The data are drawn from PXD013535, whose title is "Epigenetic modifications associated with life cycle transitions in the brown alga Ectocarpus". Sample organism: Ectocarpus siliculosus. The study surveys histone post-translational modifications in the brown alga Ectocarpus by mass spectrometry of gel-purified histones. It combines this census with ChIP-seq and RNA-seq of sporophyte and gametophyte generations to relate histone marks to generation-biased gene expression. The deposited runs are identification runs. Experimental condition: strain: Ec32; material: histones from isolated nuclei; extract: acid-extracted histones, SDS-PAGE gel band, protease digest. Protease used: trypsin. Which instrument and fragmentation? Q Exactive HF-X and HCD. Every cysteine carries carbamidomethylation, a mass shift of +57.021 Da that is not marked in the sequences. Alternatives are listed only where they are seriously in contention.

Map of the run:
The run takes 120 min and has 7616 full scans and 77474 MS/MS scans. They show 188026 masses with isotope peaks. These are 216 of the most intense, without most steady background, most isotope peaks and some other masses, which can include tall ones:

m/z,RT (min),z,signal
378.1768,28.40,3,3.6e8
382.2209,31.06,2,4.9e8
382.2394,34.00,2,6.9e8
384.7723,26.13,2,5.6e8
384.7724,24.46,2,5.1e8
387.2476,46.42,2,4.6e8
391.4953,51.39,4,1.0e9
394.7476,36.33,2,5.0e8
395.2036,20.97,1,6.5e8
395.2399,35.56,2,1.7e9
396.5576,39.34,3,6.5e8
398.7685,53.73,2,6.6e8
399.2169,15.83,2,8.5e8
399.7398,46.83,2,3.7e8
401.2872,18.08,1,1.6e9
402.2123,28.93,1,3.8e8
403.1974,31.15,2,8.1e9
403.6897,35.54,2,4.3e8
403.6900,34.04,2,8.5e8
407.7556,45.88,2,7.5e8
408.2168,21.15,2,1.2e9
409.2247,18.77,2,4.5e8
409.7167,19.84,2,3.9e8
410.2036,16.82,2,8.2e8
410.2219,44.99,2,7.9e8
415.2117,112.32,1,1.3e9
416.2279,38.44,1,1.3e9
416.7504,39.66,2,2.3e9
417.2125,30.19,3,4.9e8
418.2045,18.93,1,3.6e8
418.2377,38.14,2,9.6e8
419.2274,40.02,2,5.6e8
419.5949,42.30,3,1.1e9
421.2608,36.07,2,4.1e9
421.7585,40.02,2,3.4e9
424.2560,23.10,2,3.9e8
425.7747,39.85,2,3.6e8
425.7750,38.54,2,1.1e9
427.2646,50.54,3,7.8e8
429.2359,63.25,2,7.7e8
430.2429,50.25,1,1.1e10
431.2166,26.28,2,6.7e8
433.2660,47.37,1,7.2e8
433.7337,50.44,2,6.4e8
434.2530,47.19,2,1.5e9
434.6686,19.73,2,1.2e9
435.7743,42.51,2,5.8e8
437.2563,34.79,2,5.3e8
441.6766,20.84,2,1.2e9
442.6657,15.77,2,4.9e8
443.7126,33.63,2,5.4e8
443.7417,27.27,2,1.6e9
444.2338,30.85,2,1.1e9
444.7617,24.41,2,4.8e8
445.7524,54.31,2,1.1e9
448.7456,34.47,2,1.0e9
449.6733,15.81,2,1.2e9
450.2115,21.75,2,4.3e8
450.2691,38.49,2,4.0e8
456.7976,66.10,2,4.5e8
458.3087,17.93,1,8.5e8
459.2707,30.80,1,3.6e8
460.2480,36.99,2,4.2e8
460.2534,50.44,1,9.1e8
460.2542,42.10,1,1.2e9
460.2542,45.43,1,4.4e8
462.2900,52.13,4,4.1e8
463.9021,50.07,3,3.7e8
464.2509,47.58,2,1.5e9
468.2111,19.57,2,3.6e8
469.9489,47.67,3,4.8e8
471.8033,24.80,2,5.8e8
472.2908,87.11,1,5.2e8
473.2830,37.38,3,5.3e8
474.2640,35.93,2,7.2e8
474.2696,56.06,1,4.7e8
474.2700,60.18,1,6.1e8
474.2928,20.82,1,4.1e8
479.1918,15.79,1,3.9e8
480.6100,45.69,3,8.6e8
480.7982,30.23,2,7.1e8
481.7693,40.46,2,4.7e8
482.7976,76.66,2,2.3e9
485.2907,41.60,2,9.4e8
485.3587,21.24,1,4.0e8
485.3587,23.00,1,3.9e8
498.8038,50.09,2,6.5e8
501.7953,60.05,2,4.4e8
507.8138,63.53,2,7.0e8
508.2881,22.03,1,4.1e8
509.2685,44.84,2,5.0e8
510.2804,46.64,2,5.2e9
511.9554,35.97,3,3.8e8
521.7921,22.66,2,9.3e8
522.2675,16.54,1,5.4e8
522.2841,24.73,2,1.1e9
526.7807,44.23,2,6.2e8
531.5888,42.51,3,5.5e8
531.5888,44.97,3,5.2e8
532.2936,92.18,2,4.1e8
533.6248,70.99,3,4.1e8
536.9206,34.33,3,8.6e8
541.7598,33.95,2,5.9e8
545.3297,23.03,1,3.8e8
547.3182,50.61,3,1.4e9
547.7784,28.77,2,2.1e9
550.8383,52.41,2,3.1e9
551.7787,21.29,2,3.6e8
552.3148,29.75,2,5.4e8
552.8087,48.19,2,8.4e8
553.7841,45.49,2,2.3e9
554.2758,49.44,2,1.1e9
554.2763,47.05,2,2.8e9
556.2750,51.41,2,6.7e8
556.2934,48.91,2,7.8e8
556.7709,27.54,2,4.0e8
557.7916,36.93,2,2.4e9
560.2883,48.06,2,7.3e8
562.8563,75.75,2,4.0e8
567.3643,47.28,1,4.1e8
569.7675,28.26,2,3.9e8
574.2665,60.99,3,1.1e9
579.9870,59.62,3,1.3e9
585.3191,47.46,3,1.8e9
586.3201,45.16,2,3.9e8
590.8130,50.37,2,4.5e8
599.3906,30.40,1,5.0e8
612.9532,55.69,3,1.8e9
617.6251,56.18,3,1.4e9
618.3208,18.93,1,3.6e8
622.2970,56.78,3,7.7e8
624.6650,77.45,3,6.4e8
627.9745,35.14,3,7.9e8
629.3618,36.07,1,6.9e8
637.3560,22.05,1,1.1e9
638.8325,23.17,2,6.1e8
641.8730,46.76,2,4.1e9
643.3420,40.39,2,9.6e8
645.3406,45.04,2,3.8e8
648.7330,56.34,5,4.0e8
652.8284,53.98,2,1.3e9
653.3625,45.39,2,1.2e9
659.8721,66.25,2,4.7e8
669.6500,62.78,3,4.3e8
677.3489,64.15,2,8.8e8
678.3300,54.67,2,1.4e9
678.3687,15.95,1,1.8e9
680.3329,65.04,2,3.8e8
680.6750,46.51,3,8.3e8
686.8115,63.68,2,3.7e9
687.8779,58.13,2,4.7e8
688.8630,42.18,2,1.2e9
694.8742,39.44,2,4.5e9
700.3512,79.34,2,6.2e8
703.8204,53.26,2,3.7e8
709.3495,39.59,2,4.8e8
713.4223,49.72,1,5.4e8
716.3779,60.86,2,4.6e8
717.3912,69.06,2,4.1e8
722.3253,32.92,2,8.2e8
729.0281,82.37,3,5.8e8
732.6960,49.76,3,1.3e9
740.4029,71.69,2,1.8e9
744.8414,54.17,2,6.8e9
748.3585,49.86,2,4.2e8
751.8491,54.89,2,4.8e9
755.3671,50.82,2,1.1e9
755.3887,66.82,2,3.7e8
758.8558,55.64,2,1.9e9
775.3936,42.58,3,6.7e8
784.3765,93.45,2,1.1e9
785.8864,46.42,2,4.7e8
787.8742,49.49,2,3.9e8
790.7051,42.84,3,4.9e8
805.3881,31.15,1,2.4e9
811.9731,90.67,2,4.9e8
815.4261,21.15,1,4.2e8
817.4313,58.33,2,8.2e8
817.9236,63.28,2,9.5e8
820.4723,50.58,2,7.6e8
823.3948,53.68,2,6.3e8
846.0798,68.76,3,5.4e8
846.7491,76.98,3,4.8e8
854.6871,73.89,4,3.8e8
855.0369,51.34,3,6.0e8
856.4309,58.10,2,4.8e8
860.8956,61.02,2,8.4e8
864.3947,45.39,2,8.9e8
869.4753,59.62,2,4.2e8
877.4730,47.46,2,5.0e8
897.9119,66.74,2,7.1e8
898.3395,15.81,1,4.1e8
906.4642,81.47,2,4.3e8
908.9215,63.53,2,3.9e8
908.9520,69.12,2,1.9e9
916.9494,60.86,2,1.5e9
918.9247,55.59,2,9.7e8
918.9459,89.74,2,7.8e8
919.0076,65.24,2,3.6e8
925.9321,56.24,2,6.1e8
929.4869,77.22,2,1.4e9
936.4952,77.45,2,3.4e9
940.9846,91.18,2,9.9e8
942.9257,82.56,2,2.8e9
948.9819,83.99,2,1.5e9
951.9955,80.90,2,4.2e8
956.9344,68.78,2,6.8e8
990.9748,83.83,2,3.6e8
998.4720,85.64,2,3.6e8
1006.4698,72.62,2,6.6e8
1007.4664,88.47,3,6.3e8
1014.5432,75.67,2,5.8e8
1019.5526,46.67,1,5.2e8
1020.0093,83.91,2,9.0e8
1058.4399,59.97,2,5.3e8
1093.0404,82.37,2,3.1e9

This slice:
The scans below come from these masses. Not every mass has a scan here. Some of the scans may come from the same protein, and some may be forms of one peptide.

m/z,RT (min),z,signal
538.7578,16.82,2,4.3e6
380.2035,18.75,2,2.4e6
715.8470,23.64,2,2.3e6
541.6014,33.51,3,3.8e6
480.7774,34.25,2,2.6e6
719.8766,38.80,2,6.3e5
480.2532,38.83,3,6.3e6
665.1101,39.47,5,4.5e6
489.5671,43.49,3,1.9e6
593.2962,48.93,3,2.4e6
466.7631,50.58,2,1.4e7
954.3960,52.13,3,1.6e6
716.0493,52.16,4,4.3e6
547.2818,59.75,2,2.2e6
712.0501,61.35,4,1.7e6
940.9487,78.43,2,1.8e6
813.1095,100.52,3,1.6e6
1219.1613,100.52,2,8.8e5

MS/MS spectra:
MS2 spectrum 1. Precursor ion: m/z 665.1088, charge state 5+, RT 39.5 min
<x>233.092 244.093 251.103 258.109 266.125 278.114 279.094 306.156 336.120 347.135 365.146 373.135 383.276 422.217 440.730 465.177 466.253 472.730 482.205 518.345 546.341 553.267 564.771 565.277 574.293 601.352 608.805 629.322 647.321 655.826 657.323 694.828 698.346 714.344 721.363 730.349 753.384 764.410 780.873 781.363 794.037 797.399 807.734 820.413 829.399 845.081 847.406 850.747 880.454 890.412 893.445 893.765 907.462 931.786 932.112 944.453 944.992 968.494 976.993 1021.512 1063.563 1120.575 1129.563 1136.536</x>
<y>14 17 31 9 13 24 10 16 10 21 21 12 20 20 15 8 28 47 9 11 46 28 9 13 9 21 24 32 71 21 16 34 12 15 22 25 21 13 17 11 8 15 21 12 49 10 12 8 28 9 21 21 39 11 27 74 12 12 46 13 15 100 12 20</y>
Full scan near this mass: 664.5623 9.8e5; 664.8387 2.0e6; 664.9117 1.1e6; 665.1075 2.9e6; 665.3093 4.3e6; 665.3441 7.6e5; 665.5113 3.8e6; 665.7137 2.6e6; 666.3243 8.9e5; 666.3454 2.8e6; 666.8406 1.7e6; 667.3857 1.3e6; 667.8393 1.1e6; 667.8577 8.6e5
Peak annotations:
466.253	y4
847.406	y7
944.453	y8
472.730	y8++
1129.563	y10
608.805	y11++
694.828	y13++
730.349	y14++
780.873	y15++
829.399	y16++
553.267	y16+++
976.993	y19++
753.384	y22+++
807.734	y23+++
850.747	y24+++
893.445	y26+++
931.786	y27+++
278.114	b3
365.146	b4
880.454	y8-CH4SO
440.730	y8-CH4SO++
698.346	y14-CH4SO++
797.399	y16-CH4SO++
944.992	y19-CH4SO++
347.135	b4-H2O
233.092	internal YS-H2O
244.093	internal DGA
251.103	internal YS
258.109	internal GAE
306.156	internal PAH
336.120	internal YDG
373.135	internal DGAE
932.112	y27+++ 13C
Top candidate: GGYSYDGAEYPAHPVVPTAGDSGKPPM(+15.99)HPGHR picked at isotope +1 [80%] or GGYSYDGAEYPAHPVVPTAGDSGKPPMH(+15.99)PGHR picked at isotope +1 [10%]
The site of the modification is ambiguous.
Protein: Cellulose synthase (UDP-forming), family GT2 (Esi_0004_0105, D8LMC3)

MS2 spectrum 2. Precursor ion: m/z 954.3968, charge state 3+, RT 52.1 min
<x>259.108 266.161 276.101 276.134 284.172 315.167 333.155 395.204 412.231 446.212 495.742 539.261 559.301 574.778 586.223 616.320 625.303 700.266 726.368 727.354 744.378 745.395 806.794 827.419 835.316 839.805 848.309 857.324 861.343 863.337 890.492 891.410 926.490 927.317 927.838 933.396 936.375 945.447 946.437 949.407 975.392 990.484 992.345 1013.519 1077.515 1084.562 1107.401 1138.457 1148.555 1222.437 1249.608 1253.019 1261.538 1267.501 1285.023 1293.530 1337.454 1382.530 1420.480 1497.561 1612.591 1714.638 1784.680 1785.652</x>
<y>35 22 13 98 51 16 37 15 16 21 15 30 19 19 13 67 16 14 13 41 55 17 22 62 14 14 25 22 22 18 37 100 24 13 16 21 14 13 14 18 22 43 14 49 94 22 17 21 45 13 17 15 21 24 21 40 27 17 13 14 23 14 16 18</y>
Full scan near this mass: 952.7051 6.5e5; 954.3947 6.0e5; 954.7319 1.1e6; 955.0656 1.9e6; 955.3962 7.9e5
Peak annotations:
284.172	y2
412.231	y3
559.301	y4
616.320	y5
744.378	y6
891.410	y7
446.212	y7++
990.484	y8
495.742	y8++
1077.515	y9
539.261	y9++
1148.555	y10
574.778	y10++
1249.608	y11
625.303	y11++
1293.530	y22++
276.134	b2
333.155	b3
861.343	b7
975.392	b8
1138.457	b9
1267.501	b10
1382.530	b11
1497.561	b12
1612.591	b13
806.794	b13++
857.324	b14++
1784.680	b15
266.161	y2-H2O
395.204	y3-NH3
727.354	y6-NH3
827.419	y7-CH4SO
926.490	y8-CH4SO
1013.519	y9-CH4SO
1285.023	y22-NH3++
259.108	b2-NH3
848.309	b14-H2O++
927.838	b16-NH3++
276.101	internal M(+15.99)Q
Top candidate: FQGFDEHNYEDDDTASVM(+15.99)QGFQHK [99%]
Protein: Cellulose synthase (UDP-forming), family GT2 (Esi_0004_0105, D8LMC3)

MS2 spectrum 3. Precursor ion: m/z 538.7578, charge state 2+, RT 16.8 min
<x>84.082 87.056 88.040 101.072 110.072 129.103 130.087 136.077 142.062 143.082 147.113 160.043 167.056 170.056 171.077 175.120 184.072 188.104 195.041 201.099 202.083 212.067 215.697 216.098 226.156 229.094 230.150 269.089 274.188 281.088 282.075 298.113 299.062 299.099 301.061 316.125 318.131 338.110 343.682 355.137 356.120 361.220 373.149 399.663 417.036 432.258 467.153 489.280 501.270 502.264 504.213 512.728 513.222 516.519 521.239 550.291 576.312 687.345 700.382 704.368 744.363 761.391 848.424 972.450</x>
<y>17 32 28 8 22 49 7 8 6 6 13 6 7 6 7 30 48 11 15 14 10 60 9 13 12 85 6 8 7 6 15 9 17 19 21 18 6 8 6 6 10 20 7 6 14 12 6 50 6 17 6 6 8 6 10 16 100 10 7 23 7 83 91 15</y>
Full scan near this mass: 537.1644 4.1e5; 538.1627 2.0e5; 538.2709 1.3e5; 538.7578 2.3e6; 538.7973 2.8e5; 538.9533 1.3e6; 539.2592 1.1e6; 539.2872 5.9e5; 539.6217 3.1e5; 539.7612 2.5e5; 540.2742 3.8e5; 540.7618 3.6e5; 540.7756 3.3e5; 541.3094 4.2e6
Peak annotations:
175.120	y1
274.188	y2
361.220	y3
432.258	y4
489.280	y5
576.312	y6
704.368	y7
761.391	y8
848.424	y9
229.094	b2
316.125	b3
373.149	b4
687.345	y7-NH3
343.682	y7-H2O++
744.363	y8-NH3
212.067	b2-NH3
298.113	b3-H2O
299.099	b3-NH3
355.137	b4-H2O
356.120	b4-NH3
87.056	a1
201.099	a2
184.072	internal NS-H2O
188.104	internal QS-CO
202.083	internal NS
216.098	internal QS
101.072	imm(Q)
Top candidate: NNSGQSGASVR [99%]
Protein: Cellulose synthase (UDP-forming), family GT2 (Esi_0004_0105, D8LMC3)

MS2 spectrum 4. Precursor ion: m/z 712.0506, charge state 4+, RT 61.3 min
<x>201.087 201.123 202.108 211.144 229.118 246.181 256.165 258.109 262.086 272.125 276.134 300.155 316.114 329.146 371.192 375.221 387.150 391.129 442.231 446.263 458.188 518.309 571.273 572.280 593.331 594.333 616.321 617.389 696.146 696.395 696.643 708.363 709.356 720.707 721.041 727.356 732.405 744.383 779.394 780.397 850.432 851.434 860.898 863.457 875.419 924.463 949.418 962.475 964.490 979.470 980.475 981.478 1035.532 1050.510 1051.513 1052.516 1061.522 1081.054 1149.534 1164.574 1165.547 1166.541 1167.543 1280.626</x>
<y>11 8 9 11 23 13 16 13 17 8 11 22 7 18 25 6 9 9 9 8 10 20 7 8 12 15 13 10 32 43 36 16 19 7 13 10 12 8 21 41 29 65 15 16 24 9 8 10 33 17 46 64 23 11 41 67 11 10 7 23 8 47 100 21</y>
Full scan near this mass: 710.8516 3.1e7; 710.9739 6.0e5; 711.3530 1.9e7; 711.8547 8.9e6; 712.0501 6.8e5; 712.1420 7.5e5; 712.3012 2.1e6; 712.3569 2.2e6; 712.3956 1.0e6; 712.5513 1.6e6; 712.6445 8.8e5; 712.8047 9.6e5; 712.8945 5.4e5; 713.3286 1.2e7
Compared with scan 2, the neutral mass is about 16.00 Da lighter. The peaks in common include that scan's b2, y5 and y6. Moved by the same mass: that scan's y7 to 875.419, y9 to 1061.522.
Peak annotations:
616.321	y5
744.383	y6
875.419	y7
1061.522	y9
276.134	b2
300.155	y5-NH3++
727.356	y6-NH3
Top candidate: FQGFDEHNYEDDDTASVMQGFQHK [60%] or another sequence or form [40%]
Protein: Cellulose synthase (UDP-forming), family GT2 (Esi_0004_0105, D8LMC3), if the peptide is right
Probably mixed in: AALDAEAADFAEVK/2 at m/z 710.85, with y2 246.181, b3 256.165, b4 371.192, y3 375.221, b5 442.231, y4 446.263, b6 571.273, y5 593.331, y6 708.363, y7 779.394, y8 850.432, y9 979.470, y10 1050.510, y11 1165.547

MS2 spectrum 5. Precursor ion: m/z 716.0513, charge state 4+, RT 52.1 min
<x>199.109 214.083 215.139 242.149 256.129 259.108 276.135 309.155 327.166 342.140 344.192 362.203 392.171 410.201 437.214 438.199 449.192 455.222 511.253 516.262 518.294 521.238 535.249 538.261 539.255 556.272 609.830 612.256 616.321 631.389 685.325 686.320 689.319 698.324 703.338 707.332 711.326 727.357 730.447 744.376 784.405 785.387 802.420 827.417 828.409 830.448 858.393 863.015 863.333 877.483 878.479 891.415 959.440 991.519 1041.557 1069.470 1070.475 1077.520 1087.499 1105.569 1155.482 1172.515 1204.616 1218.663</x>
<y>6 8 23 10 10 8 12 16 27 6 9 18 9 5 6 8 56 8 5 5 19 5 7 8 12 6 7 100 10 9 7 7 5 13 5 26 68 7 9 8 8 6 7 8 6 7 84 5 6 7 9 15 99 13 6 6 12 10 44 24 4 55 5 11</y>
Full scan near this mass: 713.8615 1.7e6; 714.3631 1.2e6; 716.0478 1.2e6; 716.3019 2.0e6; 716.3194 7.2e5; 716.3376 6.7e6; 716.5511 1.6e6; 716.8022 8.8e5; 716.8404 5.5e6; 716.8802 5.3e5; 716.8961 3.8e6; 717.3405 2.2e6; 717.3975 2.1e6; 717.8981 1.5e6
Same neutral mass as scan 2, in a different charge state and at about the same time. Shared peaks include scan 2's b2, y5, y6, y7, y9 and y9++.
Peak annotations:
616.321	y5
744.376	y6
891.415	y7
1077.520	y9
539.255	y9++
276.135	b2
727.357	y6-NH3
827.417	y7-CH4SO
259.108	b2-NH3
Top candidate: FQGFDEHNYEDDDTASVM(+15.99)QGFQHK [60%] or another sequence or form [40%]
Protein: Cellulose synthase (UDP-forming), family GT2 (Esi_0004_0105, D8LMC3), if the peptide is right
Probably mixed in: TLINNM(+15.99)VIGVSQK/2 at m/z 716.90, with b2 215.139, y3 362.203, y5 518.294, y7 730.447, y8 877.483, y9 991.519, y10 1105.569

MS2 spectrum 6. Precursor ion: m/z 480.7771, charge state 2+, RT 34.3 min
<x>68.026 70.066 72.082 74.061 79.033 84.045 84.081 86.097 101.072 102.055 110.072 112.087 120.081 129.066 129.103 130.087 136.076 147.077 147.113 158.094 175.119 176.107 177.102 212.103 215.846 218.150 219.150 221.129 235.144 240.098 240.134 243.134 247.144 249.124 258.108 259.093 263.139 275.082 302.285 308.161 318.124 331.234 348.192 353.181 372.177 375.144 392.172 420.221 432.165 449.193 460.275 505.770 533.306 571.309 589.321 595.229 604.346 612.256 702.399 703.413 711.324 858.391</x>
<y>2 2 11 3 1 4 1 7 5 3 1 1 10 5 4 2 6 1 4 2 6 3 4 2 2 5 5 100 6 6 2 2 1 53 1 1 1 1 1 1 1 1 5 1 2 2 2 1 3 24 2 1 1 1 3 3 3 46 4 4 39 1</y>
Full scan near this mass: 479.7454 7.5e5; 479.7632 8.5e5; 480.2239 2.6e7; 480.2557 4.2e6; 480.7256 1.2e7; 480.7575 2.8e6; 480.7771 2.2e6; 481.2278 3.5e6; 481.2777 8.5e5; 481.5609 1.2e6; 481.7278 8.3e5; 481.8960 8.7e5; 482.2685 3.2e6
Peak annotations:
175.119	y1
420.221	y4
533.306	y5
604.346	y6
703.413	y7
158.094	y1-NH3
240.134	b3-H2O
72.082	imm(V)
86.097	imm(L/I)
112.087	imm(R-NH3)
Top candidate: ASVVAISSAR [70%] or another sequence or form [30%]
Protein: Cellulose synthase (UDP-forming), family GT2 (Esi_0004_0105, D8LMC3), if the peptide is right

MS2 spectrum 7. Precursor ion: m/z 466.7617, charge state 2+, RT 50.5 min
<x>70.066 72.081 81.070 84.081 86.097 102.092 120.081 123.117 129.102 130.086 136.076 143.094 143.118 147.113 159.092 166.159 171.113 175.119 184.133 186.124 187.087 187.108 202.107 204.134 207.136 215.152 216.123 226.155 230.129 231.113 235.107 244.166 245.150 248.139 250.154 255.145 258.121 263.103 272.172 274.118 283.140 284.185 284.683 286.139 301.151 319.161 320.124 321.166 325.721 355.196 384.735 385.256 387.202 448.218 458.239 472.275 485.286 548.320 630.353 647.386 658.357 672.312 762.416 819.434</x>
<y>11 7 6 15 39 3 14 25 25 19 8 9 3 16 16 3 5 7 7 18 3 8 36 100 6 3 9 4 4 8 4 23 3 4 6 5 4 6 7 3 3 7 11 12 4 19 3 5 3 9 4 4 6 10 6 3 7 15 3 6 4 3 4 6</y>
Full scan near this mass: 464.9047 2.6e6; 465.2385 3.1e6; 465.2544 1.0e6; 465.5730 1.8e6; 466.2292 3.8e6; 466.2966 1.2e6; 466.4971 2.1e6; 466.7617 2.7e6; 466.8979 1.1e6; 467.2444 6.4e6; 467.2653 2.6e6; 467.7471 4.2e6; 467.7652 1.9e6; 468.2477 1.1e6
Peak annotations:
175.119	y1
272.172	y2
385.256	y3
548.320	y4
647.386	y5
762.416	y6
819.434	y7
171.113	b2
286.139	b3
255.145	y2-NH3
143.118	a2
70.066	imm(P)
72.081	imm(V)
86.097	imm(L/I)
136.076	imm(Y)
Top candidate: LGDVYIPR [99%]
Protein: Serine/arginine rich splicing factor, putative (Esi_0167_0079, D8LGH4)

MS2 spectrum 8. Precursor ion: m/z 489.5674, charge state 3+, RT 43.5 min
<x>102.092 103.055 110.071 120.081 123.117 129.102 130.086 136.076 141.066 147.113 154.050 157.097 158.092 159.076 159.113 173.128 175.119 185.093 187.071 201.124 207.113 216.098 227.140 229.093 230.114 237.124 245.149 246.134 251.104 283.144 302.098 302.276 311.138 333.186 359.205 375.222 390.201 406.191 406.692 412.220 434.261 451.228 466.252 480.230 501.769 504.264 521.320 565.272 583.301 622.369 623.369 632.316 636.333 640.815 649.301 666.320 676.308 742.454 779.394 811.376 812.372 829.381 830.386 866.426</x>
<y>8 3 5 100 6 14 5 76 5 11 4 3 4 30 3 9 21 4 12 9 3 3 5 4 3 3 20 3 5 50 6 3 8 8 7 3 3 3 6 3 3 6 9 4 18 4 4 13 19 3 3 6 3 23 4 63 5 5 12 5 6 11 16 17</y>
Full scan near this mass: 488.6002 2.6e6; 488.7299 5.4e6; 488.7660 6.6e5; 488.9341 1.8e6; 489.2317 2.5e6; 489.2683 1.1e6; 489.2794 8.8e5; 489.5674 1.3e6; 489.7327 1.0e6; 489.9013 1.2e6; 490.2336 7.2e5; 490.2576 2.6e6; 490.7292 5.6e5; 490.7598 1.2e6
Peak annotations:
175.119	y1
333.186	y3
359.205	y6++
466.252	y8++
501.769	y9++
583.301	y10++
640.815	y11++
451.228	y12+++
187.071	b2
302.098	b3
158.092	y1-NH3
216.098	y4-NH3++
159.076	a2
136.076	imm(Y)
Top candidate: DADYAVDRLDGTR [99%]
Protein: Serine/arginine rich splicing factor, putative (Esi_0167_0079, D8LGH4)
Probably mixed in: LSFQEVEK/2 at m/z 490.26, with y1 147.113, b2 201.124, y3 375.222, y4 504.264, y6 779.394, y7 866.426

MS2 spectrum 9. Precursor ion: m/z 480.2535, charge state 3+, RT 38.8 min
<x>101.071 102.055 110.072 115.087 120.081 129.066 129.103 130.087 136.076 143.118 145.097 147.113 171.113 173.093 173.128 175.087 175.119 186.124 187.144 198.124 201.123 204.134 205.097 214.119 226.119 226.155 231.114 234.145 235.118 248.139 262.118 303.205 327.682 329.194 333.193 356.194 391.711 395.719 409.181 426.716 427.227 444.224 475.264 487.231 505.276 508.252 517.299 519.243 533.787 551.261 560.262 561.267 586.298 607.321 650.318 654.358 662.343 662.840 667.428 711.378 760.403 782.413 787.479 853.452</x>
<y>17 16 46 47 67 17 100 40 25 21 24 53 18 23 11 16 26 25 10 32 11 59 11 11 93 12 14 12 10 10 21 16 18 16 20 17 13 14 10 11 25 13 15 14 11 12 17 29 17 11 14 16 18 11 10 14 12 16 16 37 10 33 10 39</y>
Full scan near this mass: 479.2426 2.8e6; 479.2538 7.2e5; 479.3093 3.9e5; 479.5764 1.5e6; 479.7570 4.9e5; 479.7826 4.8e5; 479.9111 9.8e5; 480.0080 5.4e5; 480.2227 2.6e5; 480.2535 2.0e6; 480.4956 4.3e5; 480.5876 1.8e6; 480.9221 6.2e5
Peak annotations:
147.113	y1
204.134	y2
303.205	y3
517.299	y5
654.358	y6
327.682	y6++
711.378	y7
356.194	y7++
782.413	y8
391.711	y8++
853.452	y9
427.227	y9++
505.276	y11++
533.787	y12++
607.321	y13++
226.119	b2
487.231	b5
586.298	b6
519.243	b11++
129.103	y1-H2O
130.087	y1-NH3
186.124	y2-H2O
662.343	y14-H2O++
662.840	y14-NH3++
560.262	b12-NH3++
198.124	a2
129.066	internal AG
143.118	internal VA-CO
171.113	internal VA
205.097	internal FG
214.119	internal GGV
262.118	internal FGG
409.181	internal GHDV
101.071	imm(Q)
110.072	imm(H)
120.081	imm(F)
Top candidate: PQFGGVAAGHDVVGK [99%]
Protein: Cellulose synthase (UDP-forming), family GT2 (Esi_0004_0105, D8LMC3)

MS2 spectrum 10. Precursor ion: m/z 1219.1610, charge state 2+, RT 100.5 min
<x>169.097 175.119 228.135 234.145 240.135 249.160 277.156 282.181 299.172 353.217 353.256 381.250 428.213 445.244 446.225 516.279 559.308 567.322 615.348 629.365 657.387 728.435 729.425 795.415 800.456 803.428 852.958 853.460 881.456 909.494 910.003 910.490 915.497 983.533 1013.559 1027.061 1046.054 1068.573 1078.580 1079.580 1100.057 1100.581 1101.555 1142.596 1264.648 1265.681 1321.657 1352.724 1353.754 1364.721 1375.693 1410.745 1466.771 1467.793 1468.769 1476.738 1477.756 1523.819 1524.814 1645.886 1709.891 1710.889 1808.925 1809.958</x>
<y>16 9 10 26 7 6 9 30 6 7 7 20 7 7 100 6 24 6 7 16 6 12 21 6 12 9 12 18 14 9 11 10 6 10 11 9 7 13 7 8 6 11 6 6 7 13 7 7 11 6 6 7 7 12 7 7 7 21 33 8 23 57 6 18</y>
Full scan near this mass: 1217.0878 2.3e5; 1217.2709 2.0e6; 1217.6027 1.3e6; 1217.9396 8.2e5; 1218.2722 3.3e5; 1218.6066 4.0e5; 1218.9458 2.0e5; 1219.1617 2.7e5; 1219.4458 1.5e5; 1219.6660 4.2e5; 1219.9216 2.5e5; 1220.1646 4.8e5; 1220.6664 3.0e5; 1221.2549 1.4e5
Peak annotations:
234.145	y2
446.225	y4
559.308	y5
729.425	y7
800.456	y8
1013.559	y11
1142.596	y12
1352.724	y14
1466.771	y16
1523.819	y17
1709.891	y18
1808.925	y19
277.156	b2
445.244	b4
516.279	b5
629.365	b6
728.435	b7
428.213	y4-H2O
249.160	a2
228.135	internal GVA
240.135	internal APA
282.181	internal LAP
353.217	internal LAPA
381.250	internal PALV
1524.814	y17 13C
Top candidate: YLAPALVWGGGPLEGGVAGIIPDSK [99%]
Protein: Cellulose synthase (UDP-forming), family GT2 (Esi_0004_0105, D8LMC3)

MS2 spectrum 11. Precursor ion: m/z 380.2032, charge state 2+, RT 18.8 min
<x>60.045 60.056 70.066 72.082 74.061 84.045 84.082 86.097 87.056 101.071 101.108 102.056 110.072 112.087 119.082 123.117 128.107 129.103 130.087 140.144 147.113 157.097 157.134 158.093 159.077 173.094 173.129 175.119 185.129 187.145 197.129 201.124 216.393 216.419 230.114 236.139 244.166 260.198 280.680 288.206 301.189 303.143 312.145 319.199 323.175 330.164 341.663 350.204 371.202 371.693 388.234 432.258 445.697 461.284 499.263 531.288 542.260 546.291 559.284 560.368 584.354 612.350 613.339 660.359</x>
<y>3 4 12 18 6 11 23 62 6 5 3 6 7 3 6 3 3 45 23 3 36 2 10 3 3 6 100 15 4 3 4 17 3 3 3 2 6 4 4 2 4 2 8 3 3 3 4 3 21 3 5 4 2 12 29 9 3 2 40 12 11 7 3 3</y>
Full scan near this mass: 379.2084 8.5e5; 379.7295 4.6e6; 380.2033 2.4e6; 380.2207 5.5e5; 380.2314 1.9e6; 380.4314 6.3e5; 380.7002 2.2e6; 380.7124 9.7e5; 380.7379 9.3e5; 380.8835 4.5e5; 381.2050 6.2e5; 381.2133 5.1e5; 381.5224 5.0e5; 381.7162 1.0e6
Peak annotations:
147.113	y1
244.166	y2
301.189	y3
559.284	y6
201.124	b2
129.103	y1-H2O
130.087	y1-NH3
542.260	y6-NH3
60.045	a1
173.129	a2
371.202	precursor-H2O++
371.693	precursor-NH3++
70.066	imm(P)
84.082	imm(K-NH3)
86.097	imm(L/I)
87.056	imm(N)
101.108	imm(K)
Top candidate: SIGSNGPK [95%]
Protein: Cellulose synthase (UDP-forming), family GT2 (Esi_0004_0105, D8LMC3)

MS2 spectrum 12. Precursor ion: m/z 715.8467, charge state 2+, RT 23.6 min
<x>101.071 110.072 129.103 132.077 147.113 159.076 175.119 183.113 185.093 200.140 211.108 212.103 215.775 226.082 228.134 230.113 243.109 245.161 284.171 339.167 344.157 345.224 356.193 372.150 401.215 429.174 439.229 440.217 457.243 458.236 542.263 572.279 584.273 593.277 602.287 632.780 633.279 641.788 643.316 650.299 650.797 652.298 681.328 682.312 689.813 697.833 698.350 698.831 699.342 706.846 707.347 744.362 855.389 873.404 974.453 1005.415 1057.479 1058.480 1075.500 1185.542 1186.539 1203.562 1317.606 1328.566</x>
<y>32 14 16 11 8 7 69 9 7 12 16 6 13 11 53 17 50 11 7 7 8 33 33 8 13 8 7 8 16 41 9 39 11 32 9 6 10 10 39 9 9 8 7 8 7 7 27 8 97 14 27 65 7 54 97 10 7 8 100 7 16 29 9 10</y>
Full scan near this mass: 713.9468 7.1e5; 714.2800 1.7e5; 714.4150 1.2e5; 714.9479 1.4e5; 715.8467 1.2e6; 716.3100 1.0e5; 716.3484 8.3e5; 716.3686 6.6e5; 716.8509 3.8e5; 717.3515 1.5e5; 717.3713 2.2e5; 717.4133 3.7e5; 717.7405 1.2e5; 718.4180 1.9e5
Peak annotations:
175.119	y1
401.215	y3
458.236	y4
572.279	y5
643.316	y6
744.362	y7
873.404	y8
974.453	y9
1075.500	y10
1203.562	y11
602.287	y11++
1317.606	y12
228.134	b2
356.193	b3
457.243	b4
855.389	y8-H2O
1058.480	y10-NH3
1185.542	y11-H2O
1186.539	y11-NH3
593.277	y11-H2O++
650.299	y12-H2O++
650.797	y12-NH3++
211.108	b2-NH3
339.167	b3-NH3
439.229	b4-H2O
440.217	b4-NH3
200.140	a2
706.846	precursor-H2O++
212.103	internal QT-H2O
230.113	internal QT
243.109	internal NQ
344.157	internal NQT
101.071	imm(Q)
Top candidate: INQTTETANGPER [99%]
Protein: Cellulose synthase (UDP-forming), family GT2 (Esi_0004_0105, D8LMC3)

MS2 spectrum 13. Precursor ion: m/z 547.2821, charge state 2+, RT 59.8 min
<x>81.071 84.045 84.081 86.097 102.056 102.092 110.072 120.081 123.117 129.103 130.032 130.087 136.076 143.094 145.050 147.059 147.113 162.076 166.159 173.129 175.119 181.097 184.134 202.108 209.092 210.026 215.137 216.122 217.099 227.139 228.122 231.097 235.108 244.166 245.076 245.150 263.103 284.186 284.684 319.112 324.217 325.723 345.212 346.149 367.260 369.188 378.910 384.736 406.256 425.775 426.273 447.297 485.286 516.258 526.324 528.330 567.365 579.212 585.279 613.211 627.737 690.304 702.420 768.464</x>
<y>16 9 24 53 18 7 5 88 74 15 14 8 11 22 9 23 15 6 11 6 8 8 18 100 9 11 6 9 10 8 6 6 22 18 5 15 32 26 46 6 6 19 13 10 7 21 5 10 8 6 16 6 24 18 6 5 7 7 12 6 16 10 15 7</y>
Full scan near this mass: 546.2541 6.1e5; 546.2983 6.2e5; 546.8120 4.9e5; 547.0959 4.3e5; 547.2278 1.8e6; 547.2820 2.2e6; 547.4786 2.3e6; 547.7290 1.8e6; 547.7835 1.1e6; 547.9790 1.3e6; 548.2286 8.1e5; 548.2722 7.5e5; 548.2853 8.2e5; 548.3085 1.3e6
Peak annotations:
147.113	y1
244.166	y2
345.212	y3
702.420	y6
263.103	b2
129.103	y1-H2O
130.087	y1-NH3
227.139	y2-NH3
235.108	a2
84.045	imm(E-H2O)
84.081	imm(K-NH3)
86.097	imm(L/I)
102.056	imm(E)
120.081	imm(F)
Top candidate: FDEPFITPK [80%] or another sequence or form [20%]
Protein: Cellulose synthase (UDP-forming), family GT2 (Esi_0004_0105, D8LMC3), if the peptide is right

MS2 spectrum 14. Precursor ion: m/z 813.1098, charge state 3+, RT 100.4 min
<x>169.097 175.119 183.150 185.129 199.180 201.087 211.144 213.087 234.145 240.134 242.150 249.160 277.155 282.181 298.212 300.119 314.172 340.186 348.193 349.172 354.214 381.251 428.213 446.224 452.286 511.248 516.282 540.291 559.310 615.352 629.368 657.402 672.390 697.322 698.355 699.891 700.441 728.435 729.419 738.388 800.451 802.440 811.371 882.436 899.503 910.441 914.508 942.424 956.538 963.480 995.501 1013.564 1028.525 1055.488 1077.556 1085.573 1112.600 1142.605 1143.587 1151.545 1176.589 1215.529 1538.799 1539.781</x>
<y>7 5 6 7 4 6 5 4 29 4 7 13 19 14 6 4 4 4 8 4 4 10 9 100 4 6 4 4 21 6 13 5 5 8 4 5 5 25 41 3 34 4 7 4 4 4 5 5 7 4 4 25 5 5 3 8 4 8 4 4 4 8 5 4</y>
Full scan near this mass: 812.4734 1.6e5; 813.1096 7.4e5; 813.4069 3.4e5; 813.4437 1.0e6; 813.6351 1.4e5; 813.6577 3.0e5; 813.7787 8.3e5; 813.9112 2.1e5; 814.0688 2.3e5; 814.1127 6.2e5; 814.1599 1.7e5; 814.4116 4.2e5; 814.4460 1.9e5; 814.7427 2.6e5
The same neutral mass as scan 10, at another charge and at about the same time. Shared peaks include scan 10's b7, y2, y4, y5, y7, y8, y11 and y12.
Peak annotations:
234.145	y2
349.172	y3
446.224	y4
559.310	y5
672.390	y6
729.419	y7
800.451	y8
956.538	y10
1013.564	y11
1142.605	y12
277.155	b2
348.193	b3
516.282	b5
629.368	b6
728.435	b7
914.508	b8
1085.573	b11
1538.799	b16
428.213	y4-H2O
249.160	a2
700.441	a7
169.097	internal AP
183.150	internal PL-CO
185.129	internal LA
211.144	internal PL
213.087	internal PD
240.134	internal APA
242.150	internal AGI
282.181	internal LAP
300.119	internal PDS
340.186	internal PLE
381.251	internal PALV
Top candidate: YLAPALVWGGGPLEGGVAGIIPDSK [99%]
Protein: Cellulose synthase (UDP-forming), family GT2 (Esi_0004_0105, D8LMC3)

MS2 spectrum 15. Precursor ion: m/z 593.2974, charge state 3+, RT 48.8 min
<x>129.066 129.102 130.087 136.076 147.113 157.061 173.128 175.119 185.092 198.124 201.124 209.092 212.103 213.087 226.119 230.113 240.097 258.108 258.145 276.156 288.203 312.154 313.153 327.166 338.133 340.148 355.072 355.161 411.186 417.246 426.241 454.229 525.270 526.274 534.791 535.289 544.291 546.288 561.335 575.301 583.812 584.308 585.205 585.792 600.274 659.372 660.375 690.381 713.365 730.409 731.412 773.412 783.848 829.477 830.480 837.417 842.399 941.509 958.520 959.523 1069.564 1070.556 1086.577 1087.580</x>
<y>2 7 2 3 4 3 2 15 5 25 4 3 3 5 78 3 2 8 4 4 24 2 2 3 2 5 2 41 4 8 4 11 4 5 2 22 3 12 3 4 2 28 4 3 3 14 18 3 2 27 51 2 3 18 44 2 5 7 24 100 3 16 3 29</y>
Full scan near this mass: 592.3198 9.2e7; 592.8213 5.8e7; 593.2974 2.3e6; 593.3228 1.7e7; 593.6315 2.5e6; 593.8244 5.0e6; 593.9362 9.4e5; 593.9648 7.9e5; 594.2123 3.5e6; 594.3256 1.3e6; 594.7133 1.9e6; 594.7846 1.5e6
Peak annotations:
175.119	y1
561.335	y5
690.381	y6
837.417	y7
600.274	b5
713.365	b6
842.399	b7
773.412	y7-CH4SO
Top candidate: DRQAELEVM(+15.99)ETALTR [90%]
Protein: Cellulose synthase (UDP-forming), family GT2 (Esi_0004_0105, D8LMC3)

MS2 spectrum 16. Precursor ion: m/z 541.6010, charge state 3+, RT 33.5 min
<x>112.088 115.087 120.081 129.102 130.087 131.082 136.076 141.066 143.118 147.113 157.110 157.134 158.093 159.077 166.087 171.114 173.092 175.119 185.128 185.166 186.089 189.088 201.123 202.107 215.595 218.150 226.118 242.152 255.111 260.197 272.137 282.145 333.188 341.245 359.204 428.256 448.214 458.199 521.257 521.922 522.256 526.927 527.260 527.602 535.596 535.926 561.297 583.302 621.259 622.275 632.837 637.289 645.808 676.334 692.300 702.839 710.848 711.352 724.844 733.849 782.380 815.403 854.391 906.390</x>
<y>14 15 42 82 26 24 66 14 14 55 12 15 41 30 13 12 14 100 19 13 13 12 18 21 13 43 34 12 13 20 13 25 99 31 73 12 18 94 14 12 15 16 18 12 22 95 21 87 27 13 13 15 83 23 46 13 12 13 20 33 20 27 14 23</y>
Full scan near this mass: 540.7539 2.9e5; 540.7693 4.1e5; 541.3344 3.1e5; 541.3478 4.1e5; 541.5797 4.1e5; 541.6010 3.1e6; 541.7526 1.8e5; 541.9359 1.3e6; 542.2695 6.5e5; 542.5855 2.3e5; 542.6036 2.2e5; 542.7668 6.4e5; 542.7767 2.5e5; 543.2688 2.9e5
Against scan 8, the neutral mass is about 156.10 Da heavier. Shared peaks include scan 8's y1, y3, y6++ and y10++. Moved by the same mass: scan 8's b3 to 458.199 (b4 here).
Peak annotations:
175.119	y1
333.188	y3
448.214	y4
561.297	y5
359.204	y6++
583.302	y10++
676.334	y12++
733.849	y13++
272.137	b2
458.199	b4
621.259	b5
692.300	b6
906.390	b8
645.808	b11++
724.844	b13++
157.110	y1-H2O
158.093	y1-NH3
815.403	y7-NH3
255.111	b2-NH3
637.289	b11-NH3++
535.596	precursor-H2O+++
535.926	precursor-NH3+++
131.082	internal GT-CO
141.066	internal GT-H2O
143.118	internal AV-CO
159.077	internal GT
171.114	internal AV
112.088	imm(R-NH3)
136.076	imm(Y)
Top candidate: RDADYAVDRLDGTR [99%]
Protein: Serine/arginine rich splicing factor, putative (Esi_0167_0079, D8LGH4)

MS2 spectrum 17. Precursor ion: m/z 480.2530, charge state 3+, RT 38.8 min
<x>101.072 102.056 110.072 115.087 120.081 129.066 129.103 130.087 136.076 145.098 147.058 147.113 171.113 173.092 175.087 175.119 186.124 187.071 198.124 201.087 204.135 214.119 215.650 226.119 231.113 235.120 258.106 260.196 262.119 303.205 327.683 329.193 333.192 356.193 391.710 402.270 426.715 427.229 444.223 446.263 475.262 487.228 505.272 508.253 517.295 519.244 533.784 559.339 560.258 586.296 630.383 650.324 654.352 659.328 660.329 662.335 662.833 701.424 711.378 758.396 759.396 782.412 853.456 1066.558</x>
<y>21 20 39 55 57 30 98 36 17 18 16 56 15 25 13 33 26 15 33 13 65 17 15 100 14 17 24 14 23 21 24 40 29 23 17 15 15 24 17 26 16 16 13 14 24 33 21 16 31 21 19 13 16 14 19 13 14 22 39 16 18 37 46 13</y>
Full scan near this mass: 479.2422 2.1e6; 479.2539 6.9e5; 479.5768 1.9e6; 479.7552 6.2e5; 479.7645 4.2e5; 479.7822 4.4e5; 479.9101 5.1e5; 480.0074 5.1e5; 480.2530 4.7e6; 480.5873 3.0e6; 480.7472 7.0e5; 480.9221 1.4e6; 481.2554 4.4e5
The same precursor as scan 9 and at about the same time. Shared peaks include scan 9's y7, y7++, y8, y8++, y9, y9++, y11++ and y12++.
Peak annotations:
147.113	y1
204.135	y2
303.205	y3
402.270	y4
517.295	y5
654.352	y6
327.683	y6++
711.378	y7
356.193	y7++
782.412	y8
391.710	y8++
853.456	y9
427.229	y9++
505.272	y11++
1066.558	y12
533.784	y12++
226.119	b2
487.228	b5
586.296	b6
519.244	b11++
129.103	y1-H2O
130.087	y1-NH3
186.124	y2-H2O
662.335	y14-H2O++
662.833	y14-NH3++
560.258	b12-NH3++
198.124	a2
129.066	internal AG
171.113	internal VA
214.119	internal GGV
262.119	internal FGG
101.072	imm(Q)
110.072	imm(H)
120.081	imm(F)
Top candidate: PQFGGVAAGHDVVGK [99%]
Protein: Cellulose synthase (UDP-forming), family GT2 (Esi_0004_0105, D8LMC3)

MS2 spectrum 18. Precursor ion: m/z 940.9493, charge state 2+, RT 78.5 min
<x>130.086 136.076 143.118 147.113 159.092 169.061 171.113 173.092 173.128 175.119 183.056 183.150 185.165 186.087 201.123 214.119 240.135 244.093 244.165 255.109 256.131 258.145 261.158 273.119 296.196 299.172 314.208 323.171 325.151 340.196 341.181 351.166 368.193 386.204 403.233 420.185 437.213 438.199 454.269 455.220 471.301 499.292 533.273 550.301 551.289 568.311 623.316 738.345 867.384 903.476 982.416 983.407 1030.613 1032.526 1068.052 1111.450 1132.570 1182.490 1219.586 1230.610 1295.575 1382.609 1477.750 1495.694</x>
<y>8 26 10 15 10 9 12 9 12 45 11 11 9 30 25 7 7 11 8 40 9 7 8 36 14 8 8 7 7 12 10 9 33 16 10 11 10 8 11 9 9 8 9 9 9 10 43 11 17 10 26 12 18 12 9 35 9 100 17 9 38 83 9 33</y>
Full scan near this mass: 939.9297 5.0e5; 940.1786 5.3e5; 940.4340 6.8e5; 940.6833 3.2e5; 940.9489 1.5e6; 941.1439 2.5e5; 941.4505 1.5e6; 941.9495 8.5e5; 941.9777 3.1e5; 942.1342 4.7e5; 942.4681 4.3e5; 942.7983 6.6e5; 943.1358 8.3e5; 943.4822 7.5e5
Peak annotations:
175.119	y1
403.233	y3
623.316	y5
738.345	y6
867.384	y7
982.416	y8
1111.450	y9
1182.490	y10
1295.575	y11
1382.609	y12
1495.694	y13
186.087	b2
273.119	b3
386.204	b4
499.292	b5
169.061	b2-NH3
255.109	b3-H2O
368.193	b4-H2O
568.311	b6-H2O
173.128	internal SL-CO
201.123	internal SL
296.196	internal SLL-H2O
314.208	internal SLL
136.076	imm(Y)
Top candidate: GQSLLSIAEDEDGYLDR [99%]
Protein: Cellulose synthase (UDP-forming), family GT2 (Esi_0004_0105, D8LMC3)

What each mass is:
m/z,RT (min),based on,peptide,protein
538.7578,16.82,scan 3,NNSGQSGASVR,"Cellulose synthase (UDP-forming), family GT2 (D8LMC3)"
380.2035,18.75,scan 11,SIGSNGPK,"Cellulose synthase (UDP-forming), family GT2 (D8LMC3)"
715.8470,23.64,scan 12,INQTTETANGPER,"Cellulose synthase (UDP-forming), family GT2 (D8LMC3)"
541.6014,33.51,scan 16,RDADYAVDRLDGTR,"Serine/arginine rich splicing factor, putative (D8LGH4)"
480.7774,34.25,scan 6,ASVVAISSAR (uncertain),"Cellulose synthase (UDP-forming), family GT2 (D8LMC3), if the peptide is right"
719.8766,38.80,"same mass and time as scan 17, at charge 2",PQFGGVAAGHDVVGK,"Cellulose synthase (UDP-forming), family GT2 (D8LMC3)"
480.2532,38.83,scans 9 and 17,PQFGGVAAGHDVVGK,"Cellulose synthase (UDP-forming), family GT2 (D8LMC3)"
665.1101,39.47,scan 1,GGYSYDGAEYPAHPVVPTAGDSGKPPM(+15.99)HPGHR picked at isotope +1 (site uncertain),"Cellulose synthase (UDP-forming), family GT2 (D8LMC3)"
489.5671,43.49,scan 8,DADYAVDRLDGTR,"Serine/arginine rich splicing factor, putative (D8LGH4)"
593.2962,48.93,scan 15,DRQAELEVM(+15.99)ETALTR,"Cellulose synthase (UDP-forming), family GT2 (D8LMC3)"
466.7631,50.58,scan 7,LGDVYIPR,"Serine/arginine rich splicing factor, putative (D8LGH4)"
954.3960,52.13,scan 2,FQGFDEHNYEDDDTASVM(+15.99)QGFQHK,"Cellulose synthase (UDP-forming), family GT2 (D8LMC3)"
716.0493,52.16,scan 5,FQGFDEHNYEDDDTASVM(+15.99)QGFQHK (uncertain),"Cellulose synthase (UDP-forming), family GT2 (D8LMC3), if the peptide is right"
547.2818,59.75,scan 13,FDEPFITPK (uncertain),"Cellulose synthase (UDP-forming), family GT2 (D8LMC3), if the peptide is right"
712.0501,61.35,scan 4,FQGFDEHNYEDDDTASVMQGFQHK (uncertain),"Cellulose synthase (UDP-forming), family GT2 (D8LMC3), if the peptide is right"
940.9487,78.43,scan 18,GQSLLSIAEDEDGYLDR,"Cellulose synthase (UDP-forming), family GT2 (D8LMC3)"
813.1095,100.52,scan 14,YLAPALVWGGGPLEGGVAGIIPDSK,"Cellulose synthase (UDP-forming), family GT2 (D8LMC3)"
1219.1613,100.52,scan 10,YLAPALVWGGGPLEGGVAGIIPDSK,"Cellulose synthase (UDP-forming), family GT2 (D8LMC3)"

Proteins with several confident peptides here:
- Scans 1, 2, 3, 9, 10, 11, 12, 14, 15, 17 and 18: 9 peptides of Cellulose synthase (UDP-forming), family GT2 (Esi_0004_0105, D8LMC3). These scans cover residues 2-16, 168-180, 231-255, 414-462, 470-477, 481-515 and 524-538 of its 1536 residues. Scans 4, 5, 6 and 13 may belong here too.
- Scans 7, 8 and 16: 3 peptides of Serine/arginine rich splicing factor, putative (Esi_0167_0079, D8LGH4). These scans cover residues 28-35 and 54-67 of its 308 residues.